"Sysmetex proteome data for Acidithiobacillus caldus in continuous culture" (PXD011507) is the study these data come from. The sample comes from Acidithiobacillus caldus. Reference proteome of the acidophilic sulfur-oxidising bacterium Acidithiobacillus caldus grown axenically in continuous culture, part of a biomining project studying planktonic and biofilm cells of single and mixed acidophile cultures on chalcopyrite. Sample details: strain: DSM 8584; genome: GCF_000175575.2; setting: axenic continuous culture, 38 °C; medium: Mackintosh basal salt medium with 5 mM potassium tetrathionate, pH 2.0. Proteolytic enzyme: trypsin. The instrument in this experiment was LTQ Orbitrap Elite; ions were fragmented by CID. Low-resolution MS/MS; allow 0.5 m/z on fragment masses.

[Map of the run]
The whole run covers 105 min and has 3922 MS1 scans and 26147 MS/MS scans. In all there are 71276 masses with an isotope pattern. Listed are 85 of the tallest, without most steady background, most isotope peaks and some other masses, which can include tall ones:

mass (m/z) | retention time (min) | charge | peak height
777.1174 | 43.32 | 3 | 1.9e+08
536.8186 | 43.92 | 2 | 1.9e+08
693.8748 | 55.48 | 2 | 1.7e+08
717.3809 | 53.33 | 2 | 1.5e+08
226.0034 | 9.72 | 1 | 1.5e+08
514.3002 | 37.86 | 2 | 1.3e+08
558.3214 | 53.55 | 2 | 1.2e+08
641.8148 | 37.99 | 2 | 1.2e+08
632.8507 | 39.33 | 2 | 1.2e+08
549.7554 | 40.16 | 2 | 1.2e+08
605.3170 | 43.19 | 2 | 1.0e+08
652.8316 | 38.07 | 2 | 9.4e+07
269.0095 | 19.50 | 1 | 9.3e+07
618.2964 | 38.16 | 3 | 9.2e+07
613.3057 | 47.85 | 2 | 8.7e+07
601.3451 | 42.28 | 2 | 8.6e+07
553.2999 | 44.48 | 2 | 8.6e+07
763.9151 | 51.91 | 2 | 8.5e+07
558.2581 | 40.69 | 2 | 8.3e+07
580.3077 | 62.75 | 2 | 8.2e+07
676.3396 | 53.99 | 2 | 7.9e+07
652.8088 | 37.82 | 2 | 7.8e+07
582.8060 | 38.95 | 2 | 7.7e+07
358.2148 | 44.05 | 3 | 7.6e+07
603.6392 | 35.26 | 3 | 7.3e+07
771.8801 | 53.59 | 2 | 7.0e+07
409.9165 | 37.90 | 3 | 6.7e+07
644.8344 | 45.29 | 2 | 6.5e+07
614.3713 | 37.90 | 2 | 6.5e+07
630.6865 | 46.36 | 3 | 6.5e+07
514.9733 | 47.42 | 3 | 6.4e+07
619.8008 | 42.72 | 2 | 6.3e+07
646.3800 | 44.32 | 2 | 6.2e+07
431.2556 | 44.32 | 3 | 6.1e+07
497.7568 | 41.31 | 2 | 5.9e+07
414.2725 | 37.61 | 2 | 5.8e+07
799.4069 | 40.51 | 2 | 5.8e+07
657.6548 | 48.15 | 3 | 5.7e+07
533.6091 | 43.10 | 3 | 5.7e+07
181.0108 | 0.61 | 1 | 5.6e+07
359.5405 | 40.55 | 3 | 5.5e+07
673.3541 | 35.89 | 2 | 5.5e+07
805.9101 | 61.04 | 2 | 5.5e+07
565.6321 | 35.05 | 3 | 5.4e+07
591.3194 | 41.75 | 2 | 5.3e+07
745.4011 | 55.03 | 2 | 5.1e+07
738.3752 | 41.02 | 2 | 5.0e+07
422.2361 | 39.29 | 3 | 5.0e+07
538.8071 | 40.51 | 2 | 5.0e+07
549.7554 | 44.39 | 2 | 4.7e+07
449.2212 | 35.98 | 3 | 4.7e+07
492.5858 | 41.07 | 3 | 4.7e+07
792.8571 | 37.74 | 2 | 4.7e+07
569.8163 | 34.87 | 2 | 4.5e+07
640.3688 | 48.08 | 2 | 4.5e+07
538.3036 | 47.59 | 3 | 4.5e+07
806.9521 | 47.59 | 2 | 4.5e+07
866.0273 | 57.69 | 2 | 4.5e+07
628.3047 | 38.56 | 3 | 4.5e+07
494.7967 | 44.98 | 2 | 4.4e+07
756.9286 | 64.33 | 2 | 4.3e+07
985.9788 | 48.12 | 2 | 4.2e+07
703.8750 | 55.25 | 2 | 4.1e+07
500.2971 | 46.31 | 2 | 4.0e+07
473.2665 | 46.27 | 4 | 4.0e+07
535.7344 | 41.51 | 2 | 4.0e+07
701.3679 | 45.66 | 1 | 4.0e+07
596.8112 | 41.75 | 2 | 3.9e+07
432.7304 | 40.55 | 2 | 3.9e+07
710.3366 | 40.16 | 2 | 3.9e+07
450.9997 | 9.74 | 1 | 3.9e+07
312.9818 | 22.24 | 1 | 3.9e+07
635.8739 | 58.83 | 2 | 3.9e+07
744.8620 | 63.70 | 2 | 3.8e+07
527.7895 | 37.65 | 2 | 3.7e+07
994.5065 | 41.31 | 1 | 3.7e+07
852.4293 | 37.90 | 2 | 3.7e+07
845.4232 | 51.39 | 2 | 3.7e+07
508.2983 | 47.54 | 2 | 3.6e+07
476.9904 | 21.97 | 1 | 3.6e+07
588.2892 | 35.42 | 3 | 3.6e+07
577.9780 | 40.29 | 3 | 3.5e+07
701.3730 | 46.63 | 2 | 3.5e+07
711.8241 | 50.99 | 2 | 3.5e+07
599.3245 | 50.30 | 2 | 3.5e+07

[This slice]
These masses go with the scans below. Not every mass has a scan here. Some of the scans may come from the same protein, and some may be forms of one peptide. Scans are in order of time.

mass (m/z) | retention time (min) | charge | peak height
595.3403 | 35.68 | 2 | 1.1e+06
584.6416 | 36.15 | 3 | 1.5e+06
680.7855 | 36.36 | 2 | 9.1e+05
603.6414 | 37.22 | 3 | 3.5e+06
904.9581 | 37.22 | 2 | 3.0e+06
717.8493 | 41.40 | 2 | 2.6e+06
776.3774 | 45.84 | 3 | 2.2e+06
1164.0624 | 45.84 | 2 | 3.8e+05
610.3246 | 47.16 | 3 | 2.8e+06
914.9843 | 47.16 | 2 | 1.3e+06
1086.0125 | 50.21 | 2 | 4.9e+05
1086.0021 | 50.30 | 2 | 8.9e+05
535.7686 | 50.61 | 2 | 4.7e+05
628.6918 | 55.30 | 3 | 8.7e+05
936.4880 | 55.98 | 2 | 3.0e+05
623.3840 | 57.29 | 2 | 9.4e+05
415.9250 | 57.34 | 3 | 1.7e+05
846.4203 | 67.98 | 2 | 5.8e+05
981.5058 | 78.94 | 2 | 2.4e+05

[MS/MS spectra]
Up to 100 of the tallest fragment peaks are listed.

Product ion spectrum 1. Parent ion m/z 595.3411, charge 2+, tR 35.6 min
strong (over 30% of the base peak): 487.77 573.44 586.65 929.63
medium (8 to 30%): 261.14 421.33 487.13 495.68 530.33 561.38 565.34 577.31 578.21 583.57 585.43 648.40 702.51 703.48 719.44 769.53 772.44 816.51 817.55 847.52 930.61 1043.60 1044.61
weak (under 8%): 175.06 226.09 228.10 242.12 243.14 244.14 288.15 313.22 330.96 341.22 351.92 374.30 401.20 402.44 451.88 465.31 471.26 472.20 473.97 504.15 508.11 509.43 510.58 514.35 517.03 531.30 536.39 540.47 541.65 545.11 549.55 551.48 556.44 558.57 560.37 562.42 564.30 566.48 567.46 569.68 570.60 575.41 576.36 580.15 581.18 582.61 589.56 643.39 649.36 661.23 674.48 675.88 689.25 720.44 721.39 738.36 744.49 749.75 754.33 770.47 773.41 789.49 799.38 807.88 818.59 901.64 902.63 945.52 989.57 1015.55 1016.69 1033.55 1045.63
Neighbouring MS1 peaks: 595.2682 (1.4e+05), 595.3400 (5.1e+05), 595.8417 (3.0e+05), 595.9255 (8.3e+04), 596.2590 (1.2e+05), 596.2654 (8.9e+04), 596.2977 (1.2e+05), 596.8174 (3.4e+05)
Peak annotations:
261.14,y2
374.30,y3
421.33,b3
561.38,a5
586.65,precursor-H2O^2+
702.51,b6
703.48,b6 13C
769.53,y7
770.47,y7 13C
816.51,b7
817.55,b7 13C
929.63,b8
930.61,b8 13C
1033.55,y9
1043.60,b9
Sequences that fit:
1. RTYPAININK - 0.99
Source protein: Transcription termination factor Rho (rho, A0A1E7YK92)

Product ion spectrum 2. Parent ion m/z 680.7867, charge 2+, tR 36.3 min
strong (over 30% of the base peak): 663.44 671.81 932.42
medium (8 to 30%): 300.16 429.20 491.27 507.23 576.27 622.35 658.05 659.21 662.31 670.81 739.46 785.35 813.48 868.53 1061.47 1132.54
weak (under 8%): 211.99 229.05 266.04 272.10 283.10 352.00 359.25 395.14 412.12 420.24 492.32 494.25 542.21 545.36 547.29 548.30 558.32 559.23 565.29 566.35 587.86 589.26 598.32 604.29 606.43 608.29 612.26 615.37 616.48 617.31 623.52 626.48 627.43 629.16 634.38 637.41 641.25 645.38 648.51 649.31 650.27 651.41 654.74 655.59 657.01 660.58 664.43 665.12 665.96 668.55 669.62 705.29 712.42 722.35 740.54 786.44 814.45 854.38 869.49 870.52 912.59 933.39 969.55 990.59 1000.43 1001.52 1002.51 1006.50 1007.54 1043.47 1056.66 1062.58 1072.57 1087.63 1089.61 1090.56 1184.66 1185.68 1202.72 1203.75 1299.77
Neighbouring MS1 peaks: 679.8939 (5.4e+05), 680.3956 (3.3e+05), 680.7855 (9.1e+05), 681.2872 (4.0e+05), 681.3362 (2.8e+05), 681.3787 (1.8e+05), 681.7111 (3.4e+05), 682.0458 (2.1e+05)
Peak annotations:
229.05,b2
283.10,b3-NH3
300.16,b3
412.12,b4-NH3
420.24,y3
429.20,b4
507.23,y4
559.23,b5-NH3
576.27,b5
604.29,y5-H2O
622.35,y5
623.52,y5 13C
671.81,precursor-H2O^2+
722.35,b6-NH3
739.46,b6
740.54,b6 13C
785.35,y6
786.44,y6 13C
854.38,b7
932.42,y7
933.39,y7 13C
1043.47,y8-H2O
1061.47,y8
1062.58,y8 13C
1072.57,b9
1132.54,y9
Sequences that fit:
1. NNAEFYDSMNR - 0.99
Source protein: Transcription termination factor Rho (rho, A0A1E7YK92)

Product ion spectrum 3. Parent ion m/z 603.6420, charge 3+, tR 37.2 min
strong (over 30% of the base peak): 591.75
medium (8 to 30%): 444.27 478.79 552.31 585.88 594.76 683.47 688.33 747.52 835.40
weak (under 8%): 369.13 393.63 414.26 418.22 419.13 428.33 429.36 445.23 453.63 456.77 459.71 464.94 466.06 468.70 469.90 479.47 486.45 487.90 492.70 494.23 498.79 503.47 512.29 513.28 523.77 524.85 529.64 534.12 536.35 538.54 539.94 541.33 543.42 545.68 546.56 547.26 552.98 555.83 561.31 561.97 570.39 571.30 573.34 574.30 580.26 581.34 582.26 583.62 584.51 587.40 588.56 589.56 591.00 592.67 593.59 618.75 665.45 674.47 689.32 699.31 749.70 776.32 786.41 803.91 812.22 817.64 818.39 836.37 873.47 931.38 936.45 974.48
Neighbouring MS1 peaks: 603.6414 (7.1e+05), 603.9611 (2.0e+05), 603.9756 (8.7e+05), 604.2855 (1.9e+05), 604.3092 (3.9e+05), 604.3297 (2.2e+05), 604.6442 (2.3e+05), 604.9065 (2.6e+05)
Peak annotations:
418.22,y7^2+
444.27,y4
445.23,y4 13C
468.70,y8^2+
478.79,b10-H2O^2+
487.90,b10^2+
512.29,y9^2+
552.31,b11-H2O^2+
555.83,y10^2+
561.31,b11^2+
573.34,y5
574.30,y5 13C
683.47,b13^2+
688.33,y6
689.32,y6 13C
699.31,b7
786.41,b8
835.40,y7
836.37,y7 13C
974.48,b10
Sequences that fit:
1. SVKGEVVSSTFDEPATR - 0.99
Source protein: Transcription termination factor Rho (rho, A0A1E7YK92)

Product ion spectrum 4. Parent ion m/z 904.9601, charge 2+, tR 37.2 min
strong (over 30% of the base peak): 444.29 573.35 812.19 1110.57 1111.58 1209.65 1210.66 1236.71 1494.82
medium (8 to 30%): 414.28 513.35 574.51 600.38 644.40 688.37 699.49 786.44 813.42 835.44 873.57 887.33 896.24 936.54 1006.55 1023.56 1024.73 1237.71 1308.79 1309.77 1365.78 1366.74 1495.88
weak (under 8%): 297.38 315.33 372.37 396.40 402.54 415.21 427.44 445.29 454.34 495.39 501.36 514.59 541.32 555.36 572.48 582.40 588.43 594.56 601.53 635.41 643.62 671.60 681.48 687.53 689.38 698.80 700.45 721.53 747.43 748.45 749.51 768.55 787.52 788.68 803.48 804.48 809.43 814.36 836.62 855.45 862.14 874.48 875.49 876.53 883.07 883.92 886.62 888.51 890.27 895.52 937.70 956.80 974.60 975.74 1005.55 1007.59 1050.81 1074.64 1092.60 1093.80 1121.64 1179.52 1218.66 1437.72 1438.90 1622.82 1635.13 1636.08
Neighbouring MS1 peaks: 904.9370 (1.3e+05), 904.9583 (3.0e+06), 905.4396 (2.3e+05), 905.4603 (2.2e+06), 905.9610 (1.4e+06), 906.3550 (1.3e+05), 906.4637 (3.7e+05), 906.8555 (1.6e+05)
Same neutral mass as scan 3, at another charge and at about the same time. Shared peaks include that scan's b7, b8, b10, y4, y5, y6 and y7.
Peak annotations:
297.38,b3-H2O
315.33,b3
372.37,b4
444.29,y4
445.29,y4 13C
501.36,b5
555.36,y5-H2O
572.48,a6
573.35,y5
574.51,y5 13C
582.40,b6-H2O
600.38,b6
601.53,b6 13C
681.48,b7-H2O
688.37,y6
689.38,y6 13C
699.49,b7
700.45,b7 13C
768.55,b8-H2O
786.44,b8
787.52,b8 13C
812.19,y15^2+
835.44,y7
836.62,y7 13C
855.45,b9-H2O
873.57,b9
874.48,b9 13C
896.24,precursor-H2O^2+
936.54,y8
937.70,y8 13C
974.60,b10
975.74,b10 13C
1005.55,y9-H2O
1006.55,y9-NH3
1007.59,y9-NH3 13C
1023.56,y9
1024.73,y9 13C
1092.60,y10-H2O
1093.80,y10-H2O 13C
1110.57,y10
1111.58,y10 13C
1121.64,b11
1209.65,y11
1210.66,y11 13C
1218.66,b12-H2O
1236.71,b12
1237.71,b12 13C
1308.79,y12
1309.77,y12 13C
1365.78,b13
1366.74,b13 13C
1437.72,y13
1438.90,y13 13C
1494.82,y14
1495.88,y14 13C
1622.82,y15
Sequences that fit:
1. SVKGEVVSSTFDEPATR - 0.99
Source protein: Transcription termination factor Rho (rho, A0A1E7YK92)

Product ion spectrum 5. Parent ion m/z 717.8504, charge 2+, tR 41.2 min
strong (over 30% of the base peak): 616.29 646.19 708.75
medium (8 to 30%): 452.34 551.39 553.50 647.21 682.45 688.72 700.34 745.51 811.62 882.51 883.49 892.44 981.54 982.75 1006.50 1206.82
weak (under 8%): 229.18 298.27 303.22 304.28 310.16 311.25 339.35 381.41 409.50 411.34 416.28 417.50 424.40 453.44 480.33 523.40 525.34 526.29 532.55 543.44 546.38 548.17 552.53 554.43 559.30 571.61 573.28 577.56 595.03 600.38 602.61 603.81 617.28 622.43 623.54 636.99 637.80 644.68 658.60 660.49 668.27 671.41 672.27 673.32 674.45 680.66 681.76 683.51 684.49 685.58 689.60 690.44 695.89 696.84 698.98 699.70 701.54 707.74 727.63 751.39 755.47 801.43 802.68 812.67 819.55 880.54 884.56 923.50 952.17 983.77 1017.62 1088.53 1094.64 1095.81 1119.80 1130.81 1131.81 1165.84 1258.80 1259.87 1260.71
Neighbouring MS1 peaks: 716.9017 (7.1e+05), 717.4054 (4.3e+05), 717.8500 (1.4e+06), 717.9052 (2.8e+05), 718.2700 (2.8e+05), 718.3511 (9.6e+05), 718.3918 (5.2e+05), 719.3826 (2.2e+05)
Peak annotations:
229.18,b2
411.34,b4-H2O
525.34,b5-H2O
526.29,b5-NH3
543.44,b5
551.39,y10-H2O^2+
559.30,y5
616.29,y6
617.28,y6 13C
672.27,b6-H2O
673.32,b6-NH3
674.45,b6-NH3 13C
690.44,b6
708.75,precursor-H2O^2+
745.51,y7
801.43,b7-H2O
819.55,b7
892.44,y8
1006.50,y9
1088.53,b10
1260.71,b12
Sequences that fit:
1. VESINFEGPDATR - 0.99
Source protein: Transcription termination factor Rho (rho, A0A1E7YK92)

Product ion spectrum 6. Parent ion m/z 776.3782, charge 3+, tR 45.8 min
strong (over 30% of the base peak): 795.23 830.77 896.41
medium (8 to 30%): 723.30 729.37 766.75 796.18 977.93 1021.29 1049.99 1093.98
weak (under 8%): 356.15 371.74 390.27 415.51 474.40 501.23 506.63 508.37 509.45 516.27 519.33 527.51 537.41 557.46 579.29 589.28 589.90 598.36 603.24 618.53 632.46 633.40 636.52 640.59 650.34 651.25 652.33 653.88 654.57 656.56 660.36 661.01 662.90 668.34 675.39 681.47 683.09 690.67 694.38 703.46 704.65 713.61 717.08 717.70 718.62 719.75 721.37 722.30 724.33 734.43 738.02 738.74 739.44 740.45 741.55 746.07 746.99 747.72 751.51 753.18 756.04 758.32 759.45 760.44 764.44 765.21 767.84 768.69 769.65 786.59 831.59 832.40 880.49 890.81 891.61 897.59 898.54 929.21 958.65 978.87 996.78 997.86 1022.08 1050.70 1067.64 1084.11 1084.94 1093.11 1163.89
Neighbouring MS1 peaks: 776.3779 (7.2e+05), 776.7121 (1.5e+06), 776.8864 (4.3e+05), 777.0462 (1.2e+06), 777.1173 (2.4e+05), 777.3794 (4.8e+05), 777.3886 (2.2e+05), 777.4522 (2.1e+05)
Peak annotations:
356.15,b5-H2O
650.34,b7-H2O
651.25,b7-H2O 13C
660.36,y11^2+
668.34,b7
721.37,b8-H2O
722.30,b8-H2O 13C
729.37,y20^3+
739.44,b8
766.75,y13^2+
795.23,y14^2+
830.77,y15^2+
896.41,y16^2+
977.93,y17^2+
1021.29,y18^2+
1049.99,y19^2+
1093.11,y20^2+
Sequences that fit:
1. AASGSYMAGPDDIYVSPSQVRR - 0.99
Source protein: Transcription termination factor Rho (rho, A0A1E7YK92)

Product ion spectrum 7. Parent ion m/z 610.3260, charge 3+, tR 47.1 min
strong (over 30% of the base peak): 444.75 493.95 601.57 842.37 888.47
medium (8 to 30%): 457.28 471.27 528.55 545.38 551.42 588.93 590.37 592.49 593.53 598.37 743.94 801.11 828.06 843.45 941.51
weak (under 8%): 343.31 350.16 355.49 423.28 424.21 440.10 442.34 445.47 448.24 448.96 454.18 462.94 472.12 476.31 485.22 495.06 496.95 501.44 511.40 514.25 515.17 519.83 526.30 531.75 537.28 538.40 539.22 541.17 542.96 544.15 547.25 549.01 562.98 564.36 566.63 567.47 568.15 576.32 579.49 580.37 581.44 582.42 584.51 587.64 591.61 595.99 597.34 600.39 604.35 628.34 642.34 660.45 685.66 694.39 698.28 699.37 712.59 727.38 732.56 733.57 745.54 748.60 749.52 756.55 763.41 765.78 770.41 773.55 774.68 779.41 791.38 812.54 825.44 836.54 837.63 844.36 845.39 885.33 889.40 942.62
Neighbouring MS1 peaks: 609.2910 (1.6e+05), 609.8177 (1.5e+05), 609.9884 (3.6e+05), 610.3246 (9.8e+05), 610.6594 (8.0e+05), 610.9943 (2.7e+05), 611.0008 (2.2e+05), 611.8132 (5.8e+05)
Peak annotations:
442.34,y4
444.75,y8^2+
471.27,b8^2+
592.49,b10-H2O^2+
601.57,b10^2+
628.34,y6
743.94,b13^2+
791.38,y7
828.06,b15^2+
888.47,y8
889.40,y8 13C
941.51,b8
942.62,b8 13C
Sequences that fit:
1. LRLESDNIPYGEVAPR - 0.90
Source protein: Transcription termination factor Rho (rho, A0A1E7YK92)

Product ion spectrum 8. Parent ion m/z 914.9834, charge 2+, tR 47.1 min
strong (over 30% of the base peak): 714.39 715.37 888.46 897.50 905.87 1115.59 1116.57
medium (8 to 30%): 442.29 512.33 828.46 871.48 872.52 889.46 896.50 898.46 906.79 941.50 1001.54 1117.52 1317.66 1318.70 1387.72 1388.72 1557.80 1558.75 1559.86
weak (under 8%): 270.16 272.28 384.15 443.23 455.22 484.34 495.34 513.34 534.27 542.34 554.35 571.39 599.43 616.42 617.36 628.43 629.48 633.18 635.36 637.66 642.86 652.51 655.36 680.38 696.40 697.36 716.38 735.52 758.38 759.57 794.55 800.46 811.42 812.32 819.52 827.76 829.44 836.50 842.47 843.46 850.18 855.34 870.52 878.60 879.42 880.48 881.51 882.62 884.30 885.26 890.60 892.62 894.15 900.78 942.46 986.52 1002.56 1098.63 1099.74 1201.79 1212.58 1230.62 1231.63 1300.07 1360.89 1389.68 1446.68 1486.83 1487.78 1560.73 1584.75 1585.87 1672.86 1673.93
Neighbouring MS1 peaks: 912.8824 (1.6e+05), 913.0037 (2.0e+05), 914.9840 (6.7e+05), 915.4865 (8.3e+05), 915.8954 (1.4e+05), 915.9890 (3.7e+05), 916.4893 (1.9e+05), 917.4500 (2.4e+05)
The same neutral mass as scan 7, in a different charge state and at about the same time. Recurring here: scan 7's b8, y4, y6 and y8.
Peak annotations:
270.16,b2
272.28,y2
442.29,y4
443.23,y4 13C
484.34,a4
495.34,b4-NH3
512.33,b4
513.34,b4 13C
554.35,y5-NH3
599.43,b5
628.43,y6
629.48,y6 13C
696.40,b6-H2O
714.39,b6
715.37,b6 13C
800.46,a7
811.42,b7-NH3
828.46,b7
829.44,b7 13C
870.52,y8-H2O
871.48,y8-NH3
888.46,y8
889.46,y8 13C
905.87,precursor-H2O^2+
941.50,b8
942.46,b8 13C
1001.54,y9
1002.56,y9 13C
1098.63,y10-NH3
1099.74,y10-NH3 13C
1115.59,y10
1116.57,y10 13C
1212.58,y11-H2O
1317.66,y12
1318.70,y12 13C
1387.72,b12
1388.72,b12 13C
1446.68,y13
1486.83,b13
1487.78,b13 13C
1557.80,b14
1558.75,b14 13C
1559.86,y14
1560.73,y14 13C
Sequences that fit:
1. LRLESDNIPYGEVAPR - 0.99
Source protein: Transcription termination factor Rho (rho, A0A1E7YK92)

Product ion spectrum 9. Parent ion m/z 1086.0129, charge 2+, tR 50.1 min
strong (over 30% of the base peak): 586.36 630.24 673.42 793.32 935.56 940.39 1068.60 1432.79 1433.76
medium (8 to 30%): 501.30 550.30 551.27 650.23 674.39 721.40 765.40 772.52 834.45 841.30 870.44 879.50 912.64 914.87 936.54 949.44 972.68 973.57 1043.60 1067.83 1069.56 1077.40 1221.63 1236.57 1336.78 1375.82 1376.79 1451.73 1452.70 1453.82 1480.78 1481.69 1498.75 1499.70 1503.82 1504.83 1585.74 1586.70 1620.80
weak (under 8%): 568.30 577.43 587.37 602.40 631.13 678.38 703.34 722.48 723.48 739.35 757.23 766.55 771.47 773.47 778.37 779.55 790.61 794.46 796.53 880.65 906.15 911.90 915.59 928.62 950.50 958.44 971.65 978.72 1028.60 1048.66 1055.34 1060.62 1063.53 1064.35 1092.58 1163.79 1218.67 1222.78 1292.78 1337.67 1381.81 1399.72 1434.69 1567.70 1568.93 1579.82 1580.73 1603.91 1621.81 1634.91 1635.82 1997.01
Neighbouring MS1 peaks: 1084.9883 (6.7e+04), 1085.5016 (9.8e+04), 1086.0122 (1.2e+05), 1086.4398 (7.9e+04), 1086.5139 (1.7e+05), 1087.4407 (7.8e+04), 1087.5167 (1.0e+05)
Peak annotations:
568.30,y5-H2O
586.36,y5
587.37,y5 13C
650.23,b7-H2O
673.42,y6
674.39,y6 13C
721.40,b8-H2O
722.48,b8-H2O 13C
739.35,b8
772.52,y7
773.47,y7 13C
778.37,b9-H2O
779.55,b9-H2O 13C
796.53,b9
935.56,y8
936.54,y8 13C
971.65,y18^2+
1048.66,y9
1077.40,precursor-H2O^2+
1163.79,y10
1218.67,b13-H2O
1236.57,b13
1375.82,y12
1376.79,y12 13C
1399.72,b14
1432.79,y13
1433.76,y13 13C
1480.78,b15-H2O
1481.69,b15-H2O 13C
1498.75,b15
1499.70,b15 13C
1503.82,y14
1504.83,y14 13C
1567.70,b16-H2O
1585.74,b16
1586.70,b16 13C
1634.91,y15
1635.82,y15 13C
1997.01,b20
Sequences that fit:
1. AASGSYMAGPDDIYVSPSQVR - 0.99
Source protein: Transcription termination factor Rho (rho, A0A1E7YK92)

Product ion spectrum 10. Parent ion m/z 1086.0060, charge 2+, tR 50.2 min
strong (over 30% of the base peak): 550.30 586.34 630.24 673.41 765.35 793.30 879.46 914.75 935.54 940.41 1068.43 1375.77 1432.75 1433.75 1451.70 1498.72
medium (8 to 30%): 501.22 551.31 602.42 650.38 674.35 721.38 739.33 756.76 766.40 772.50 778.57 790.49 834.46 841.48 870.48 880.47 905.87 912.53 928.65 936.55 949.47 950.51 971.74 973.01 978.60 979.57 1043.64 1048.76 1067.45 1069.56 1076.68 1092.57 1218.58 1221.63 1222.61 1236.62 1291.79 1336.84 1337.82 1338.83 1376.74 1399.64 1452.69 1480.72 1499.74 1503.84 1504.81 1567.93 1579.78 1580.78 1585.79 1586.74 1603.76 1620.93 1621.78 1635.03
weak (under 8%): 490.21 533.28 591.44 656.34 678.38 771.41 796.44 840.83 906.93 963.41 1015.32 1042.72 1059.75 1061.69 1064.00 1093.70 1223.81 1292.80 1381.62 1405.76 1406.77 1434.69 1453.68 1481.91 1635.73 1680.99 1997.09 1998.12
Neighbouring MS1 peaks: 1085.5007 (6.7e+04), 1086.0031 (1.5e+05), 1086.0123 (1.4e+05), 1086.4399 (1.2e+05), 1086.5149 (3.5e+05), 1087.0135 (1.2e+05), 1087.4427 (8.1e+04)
Same precursor as scan 9 and at about the same time. Recurring here: that scan's y6, y7, y8, y9, y12, y13, y14 and y18^2+.
Peak annotations:
586.34,y5
650.38,b7-H2O
656.34,y6-NH3
673.41,y6
674.35,y6 13C
721.38,b8-H2O
739.33,b8
772.50,y7
796.44,b9
935.54,y8
936.55,y8 13C
971.74,y18^2+
1015.32,y19^2+
1048.76,y9
1218.58,b13-H2O
1236.62,b13
1375.77,y12
1376.74,y12 13C
1381.62,b14-H2O
1399.64,b14
1432.75,y13
1433.75,y13 13C
1480.72,b15-H2O
1481.91,b15-H2O 13C
1498.72,b15
1499.74,b15 13C
1503.84,y14
1504.81,y14 13C
1585.79,b16
1586.74,b16 13C
1997.09,b20
1998.12,b20 13C
Sequences that fit:
1. AASGSYMAGPDDIYVSPSQVR - 0.90
Source protein: Transcription termination factor Rho (rho, A0A1E7YK92)

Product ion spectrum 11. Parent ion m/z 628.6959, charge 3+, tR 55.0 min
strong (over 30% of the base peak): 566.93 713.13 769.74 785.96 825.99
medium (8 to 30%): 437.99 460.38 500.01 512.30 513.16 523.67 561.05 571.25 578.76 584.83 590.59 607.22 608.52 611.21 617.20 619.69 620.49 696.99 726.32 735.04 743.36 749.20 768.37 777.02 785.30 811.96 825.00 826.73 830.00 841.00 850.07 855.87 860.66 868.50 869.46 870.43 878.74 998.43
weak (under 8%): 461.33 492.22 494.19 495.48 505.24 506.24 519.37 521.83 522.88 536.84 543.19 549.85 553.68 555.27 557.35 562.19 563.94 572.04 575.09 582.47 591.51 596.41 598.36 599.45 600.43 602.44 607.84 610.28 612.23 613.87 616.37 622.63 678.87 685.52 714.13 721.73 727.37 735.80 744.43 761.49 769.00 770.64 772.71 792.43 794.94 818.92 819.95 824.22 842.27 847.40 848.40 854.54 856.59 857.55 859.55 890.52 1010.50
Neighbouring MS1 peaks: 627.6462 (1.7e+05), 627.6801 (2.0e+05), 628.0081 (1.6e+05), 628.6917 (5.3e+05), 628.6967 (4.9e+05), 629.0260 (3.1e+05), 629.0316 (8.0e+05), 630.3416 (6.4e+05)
Peak annotations:
460.38,y4
461.33,y4 13C
571.25,b10^2+
713.13,b13^2+
743.36,y7
744.43,y7 13C
769.74,b14^2+
825.99,b15^2+
869.46,b16^2+
Sequences that fit:
1. SGTRREELLVPADILSK - 0.90
Source protein: Transcription termination factor Rho (rho, A0A1E7YK92)

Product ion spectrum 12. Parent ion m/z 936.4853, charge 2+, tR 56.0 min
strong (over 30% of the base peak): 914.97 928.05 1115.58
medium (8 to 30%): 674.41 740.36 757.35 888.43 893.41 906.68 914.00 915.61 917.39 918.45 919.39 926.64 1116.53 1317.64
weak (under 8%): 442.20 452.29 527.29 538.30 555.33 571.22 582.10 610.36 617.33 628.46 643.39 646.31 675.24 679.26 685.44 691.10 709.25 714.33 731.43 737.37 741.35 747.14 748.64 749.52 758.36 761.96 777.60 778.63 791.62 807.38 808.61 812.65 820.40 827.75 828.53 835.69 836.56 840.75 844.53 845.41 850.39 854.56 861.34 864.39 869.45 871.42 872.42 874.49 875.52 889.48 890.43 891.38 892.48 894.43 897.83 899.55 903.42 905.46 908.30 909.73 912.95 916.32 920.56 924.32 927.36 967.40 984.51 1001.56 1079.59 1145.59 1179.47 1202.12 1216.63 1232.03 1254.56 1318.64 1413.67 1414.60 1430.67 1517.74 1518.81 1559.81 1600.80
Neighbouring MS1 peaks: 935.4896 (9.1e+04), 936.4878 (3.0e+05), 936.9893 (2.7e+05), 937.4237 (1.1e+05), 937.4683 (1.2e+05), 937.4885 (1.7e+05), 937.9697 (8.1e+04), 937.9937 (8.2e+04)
Against scan 7, the neutral mass is about 43.00 Da heavier. Shared peaks include scan 7's y4, y6 and y8.
Peak annotations:
442.20,y4
527.29,a4
538.30,b4-NH3
555.33,b4
571.22,y5
610.36,y6-H2O
628.46,y6
740.36,b6-NH3
741.35,b6-NH3 13C
757.35,b6
758.36,b6 13C
888.43,y8
889.48,y8 13C
967.40,b8-NH3
1001.56,y9
1115.58,y10
1116.53,y10 13C
1216.63,a10
1317.64,y12
1318.64,y12 13C
1413.67,b12-NH3
1414.60,b12-NH3 13C
1430.67,b12
1559.81,y14
1600.80,b14
Sequences that fit:
1. (+43.01)-LRLESDNIPYGEVAPR - 0.85
Source protein: Transcription termination factor Rho (rho, A0A1E7YK92)

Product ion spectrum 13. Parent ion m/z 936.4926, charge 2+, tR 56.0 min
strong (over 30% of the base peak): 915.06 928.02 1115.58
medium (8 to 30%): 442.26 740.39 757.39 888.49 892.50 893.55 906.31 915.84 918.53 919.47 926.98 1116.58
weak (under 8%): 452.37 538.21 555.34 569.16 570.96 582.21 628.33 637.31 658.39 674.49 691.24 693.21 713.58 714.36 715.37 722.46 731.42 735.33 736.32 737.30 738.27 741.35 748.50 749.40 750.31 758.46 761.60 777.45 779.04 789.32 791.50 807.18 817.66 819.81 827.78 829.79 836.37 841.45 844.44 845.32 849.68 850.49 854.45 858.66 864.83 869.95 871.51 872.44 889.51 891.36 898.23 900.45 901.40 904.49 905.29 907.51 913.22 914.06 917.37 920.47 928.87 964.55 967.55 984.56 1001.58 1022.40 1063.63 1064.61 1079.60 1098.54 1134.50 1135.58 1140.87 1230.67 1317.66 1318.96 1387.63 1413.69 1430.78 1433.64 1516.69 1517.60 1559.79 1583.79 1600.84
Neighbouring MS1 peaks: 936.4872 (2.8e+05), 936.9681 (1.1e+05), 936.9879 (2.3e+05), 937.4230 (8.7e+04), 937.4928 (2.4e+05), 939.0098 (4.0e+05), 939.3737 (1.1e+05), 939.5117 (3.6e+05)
Same precursor as scan 12 and at about the same time. Recurring here: that scan's b14, y4, y6, y8, y9, y10, y12 and y14.
Peak annotations:
442.26,y4
538.21,b4-NH3
555.34,b4
628.33,y6
740.39,b6-NH3
741.35,b6-NH3 13C
757.39,b6
758.46,b6 13C
791.50,y7
854.45,b7-NH3
888.49,y8
889.51,y8 13C
926.98,precursor-H2O^2+
967.55,b8-NH3
1001.58,y9
1063.63,b9-H2O
1098.54,y10-NH3
1115.58,y10
1116.58,y10 13C
1230.67,y11
1317.66,y12
1413.69,b12-NH3
1430.78,b12
1559.79,y14
1583.79,b14-NH3
1600.84,b14
Sequences that fit:
1. (+43.01)-LRLESDNIPYGEVAPR - 0.85
Source protein: Transcription termination factor Rho (rho, A0A1E7YK92)

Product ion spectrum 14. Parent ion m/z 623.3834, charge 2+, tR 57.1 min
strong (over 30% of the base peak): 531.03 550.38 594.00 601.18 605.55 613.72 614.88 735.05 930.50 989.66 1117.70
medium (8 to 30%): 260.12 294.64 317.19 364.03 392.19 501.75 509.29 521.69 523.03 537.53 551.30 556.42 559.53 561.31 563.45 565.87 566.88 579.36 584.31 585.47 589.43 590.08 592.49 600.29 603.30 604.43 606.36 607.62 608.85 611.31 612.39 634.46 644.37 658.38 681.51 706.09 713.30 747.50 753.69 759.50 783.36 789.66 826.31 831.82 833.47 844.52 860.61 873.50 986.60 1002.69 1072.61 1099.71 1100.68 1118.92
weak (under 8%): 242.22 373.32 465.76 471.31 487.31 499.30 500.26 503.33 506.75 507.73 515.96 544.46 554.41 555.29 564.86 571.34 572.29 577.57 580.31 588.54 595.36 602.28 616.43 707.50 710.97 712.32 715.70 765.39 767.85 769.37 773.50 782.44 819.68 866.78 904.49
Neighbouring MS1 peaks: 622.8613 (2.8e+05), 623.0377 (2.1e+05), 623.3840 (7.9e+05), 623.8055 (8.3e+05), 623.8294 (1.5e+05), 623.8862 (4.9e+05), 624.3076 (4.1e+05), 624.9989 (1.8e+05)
Peak annotations:
242.22,y2-H2O
260.12,y2
373.32,y3
471.31,a4
487.31,y4
499.30,b4
550.38,b9^2+ or y9-H2O^2+
559.53,y9^2+
595.36,b5-NH3
616.43,y5-H2O
634.46,y5
747.50,y6
759.50,b6
860.61,y7
873.50,b7
986.60,b8
989.66,y8
1099.71,b9
1117.70,y9
Sequences that fit:
1. KQEIIFNILK - 0.99
Source protein: Transcription termination factor Rho (rho, A0A1E7YK92)

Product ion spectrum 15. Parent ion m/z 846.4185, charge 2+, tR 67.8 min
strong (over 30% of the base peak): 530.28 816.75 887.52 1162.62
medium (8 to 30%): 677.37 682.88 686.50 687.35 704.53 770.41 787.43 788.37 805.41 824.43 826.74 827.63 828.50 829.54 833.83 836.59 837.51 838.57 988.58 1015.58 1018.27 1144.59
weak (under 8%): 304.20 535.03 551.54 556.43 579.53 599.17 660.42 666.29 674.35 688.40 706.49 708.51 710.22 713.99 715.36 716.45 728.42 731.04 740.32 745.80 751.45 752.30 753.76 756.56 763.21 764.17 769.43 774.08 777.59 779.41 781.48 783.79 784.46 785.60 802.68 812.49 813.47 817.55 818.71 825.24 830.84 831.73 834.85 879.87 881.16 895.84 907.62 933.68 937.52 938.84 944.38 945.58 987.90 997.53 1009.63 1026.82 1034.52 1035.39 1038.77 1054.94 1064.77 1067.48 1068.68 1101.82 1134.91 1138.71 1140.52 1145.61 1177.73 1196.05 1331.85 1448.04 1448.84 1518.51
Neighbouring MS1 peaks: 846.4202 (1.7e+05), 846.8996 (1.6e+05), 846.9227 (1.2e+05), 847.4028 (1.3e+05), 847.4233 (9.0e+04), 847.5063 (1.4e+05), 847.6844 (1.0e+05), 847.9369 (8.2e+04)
Peak annotations:
304.20,y2
530.28,y4
660.42,y5-NH3
677.37,y5
686.50,b6-H2O
704.53,b6
787.43,b7-H2O
805.41,b7
837.51,precursor-H2O^2+
887.52,y7
988.58,y8
997.53,b9-H2O
1015.58,b9
1144.59,b10-H2O
1162.62,b10
Sequences that fit:
1. VNFDDLTPLFPEER - 0.99
Source protein: Transcription termination factor Rho (rho, A0A1E7YK92)

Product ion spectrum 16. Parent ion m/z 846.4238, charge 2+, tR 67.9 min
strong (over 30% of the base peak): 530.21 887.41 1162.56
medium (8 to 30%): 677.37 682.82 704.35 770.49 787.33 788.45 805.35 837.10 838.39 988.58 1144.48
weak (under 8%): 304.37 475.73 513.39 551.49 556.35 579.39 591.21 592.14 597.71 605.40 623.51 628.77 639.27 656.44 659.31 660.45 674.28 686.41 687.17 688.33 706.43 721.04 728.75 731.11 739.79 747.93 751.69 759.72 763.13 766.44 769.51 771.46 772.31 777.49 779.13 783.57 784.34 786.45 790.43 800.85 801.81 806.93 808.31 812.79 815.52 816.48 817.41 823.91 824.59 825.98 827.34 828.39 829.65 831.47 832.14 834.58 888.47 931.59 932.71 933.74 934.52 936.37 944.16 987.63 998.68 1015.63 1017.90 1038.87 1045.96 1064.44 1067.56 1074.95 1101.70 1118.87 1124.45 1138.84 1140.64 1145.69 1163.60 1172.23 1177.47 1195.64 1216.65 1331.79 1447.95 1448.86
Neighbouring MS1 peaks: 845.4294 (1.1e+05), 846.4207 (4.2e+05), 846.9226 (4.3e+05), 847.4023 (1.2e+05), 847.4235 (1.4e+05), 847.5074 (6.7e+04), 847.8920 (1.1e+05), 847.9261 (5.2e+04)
The same precursor as scan 15 and at about the same time. The peaks in common include that scan's b6, b7, b9, b10, y4, y5, y7 and y8.
Peak annotations:
530.21,y4
591.21,b5
659.31,y5-H2O
677.37,y5
686.41,b6-H2O
704.35,b6
787.33,b7-H2O
788.45,b7-H2O 13C
790.43,y6
805.35,b7
837.10,precursor-H2O^2+
838.39,precursor-NH3^2+
887.41,y7
888.47,y7 13C
988.58,y8
1015.63,b9
1101.70,y9
1144.48,b10-H2O
1162.56,b10
1163.60,b10 13C
1216.65,y10
Sequences that fit:
1. VNFDDLTPLFPEER - 0.99
Source protein: Transcription termination factor Rho (rho, A0A1E7YK92)

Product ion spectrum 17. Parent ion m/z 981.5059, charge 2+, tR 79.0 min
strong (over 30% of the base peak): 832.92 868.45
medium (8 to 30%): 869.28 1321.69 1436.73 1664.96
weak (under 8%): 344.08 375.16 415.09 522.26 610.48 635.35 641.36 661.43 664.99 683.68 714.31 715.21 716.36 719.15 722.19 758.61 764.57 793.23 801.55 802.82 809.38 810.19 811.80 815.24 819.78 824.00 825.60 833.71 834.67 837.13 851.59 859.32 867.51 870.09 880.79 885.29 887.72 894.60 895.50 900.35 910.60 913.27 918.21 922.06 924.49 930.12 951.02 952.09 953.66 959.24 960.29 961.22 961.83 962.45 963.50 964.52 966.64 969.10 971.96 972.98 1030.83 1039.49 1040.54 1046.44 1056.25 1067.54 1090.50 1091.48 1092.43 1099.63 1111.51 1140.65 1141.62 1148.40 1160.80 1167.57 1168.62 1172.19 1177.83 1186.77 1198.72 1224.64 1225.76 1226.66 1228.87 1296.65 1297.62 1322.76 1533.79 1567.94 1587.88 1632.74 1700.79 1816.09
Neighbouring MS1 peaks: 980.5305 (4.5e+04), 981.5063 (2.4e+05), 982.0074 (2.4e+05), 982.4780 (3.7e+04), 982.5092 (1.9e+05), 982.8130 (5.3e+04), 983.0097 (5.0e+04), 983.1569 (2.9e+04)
Peak annotations:
641.36,b6
764.57,y6
832.92,y14^2+
851.59,b8
868.45,y15^2+
962.45,b9-H2O
1039.49,a10
1067.54,b10
1111.51,y9
1224.64,y10
1321.69,y11
1322.76,y11 13C
1436.73,y12
1664.96,y14
Sequences that fit:
1. LLAPMDPLESMEFLLDK - 0.99
Source protein: Transcription termination factor Rho (rho, A0A1E7YK92)

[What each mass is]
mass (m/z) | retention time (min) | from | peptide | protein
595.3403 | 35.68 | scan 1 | RTYPAININK | rho
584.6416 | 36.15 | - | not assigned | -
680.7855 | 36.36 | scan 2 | NNAEFYDSMNR | rho
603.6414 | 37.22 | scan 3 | SVKGEVVSSTFDEPATR | rho
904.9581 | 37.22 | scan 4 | SVKGEVVSSTFDEPATR | rho
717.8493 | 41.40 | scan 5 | VESINFEGPDATR | rho
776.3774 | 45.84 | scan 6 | AASGSYMAGPDDIYVSPSQVRR | rho
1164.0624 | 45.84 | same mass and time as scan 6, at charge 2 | AASGSYMAGPDDIYVSPSQVRR | rho
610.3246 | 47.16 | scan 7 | LRLESDNIPYGEVAPR | rho
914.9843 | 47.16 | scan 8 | LRLESDNIPYGEVAPR | rho
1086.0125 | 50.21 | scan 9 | AASGSYMAGPDDIYVSPSQVR | rho
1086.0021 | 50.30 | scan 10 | AASGSYMAGPDDIYVSPSQVR | rho
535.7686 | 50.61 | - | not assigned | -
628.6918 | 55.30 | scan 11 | SGTRREELLVPADILSK | rho
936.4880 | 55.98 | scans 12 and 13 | (+43.01)-LRLESDNIPYGEVAPR | rho
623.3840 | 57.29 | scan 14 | KQEIIFNILK | rho
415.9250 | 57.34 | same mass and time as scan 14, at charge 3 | KQEIIFNILK | rho
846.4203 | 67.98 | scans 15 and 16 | VNFDDLTPLFPEER | rho
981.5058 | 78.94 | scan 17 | LLAPMDPLESMEFLLDK | rho

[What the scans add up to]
- Scans 1, 2, 3, 4, 5, 6, 7, 8, 9, 10, 11, 12, 13, 14, 15, 16 and 17: 11 peptides of Transcription termination factor Rho (rho, A0A1E7YK92). These scans cover residues 31-40, 67-88, 116-128, 131-160, 222-238, 353-379, 386-402 and 408-418 of its 418 residues.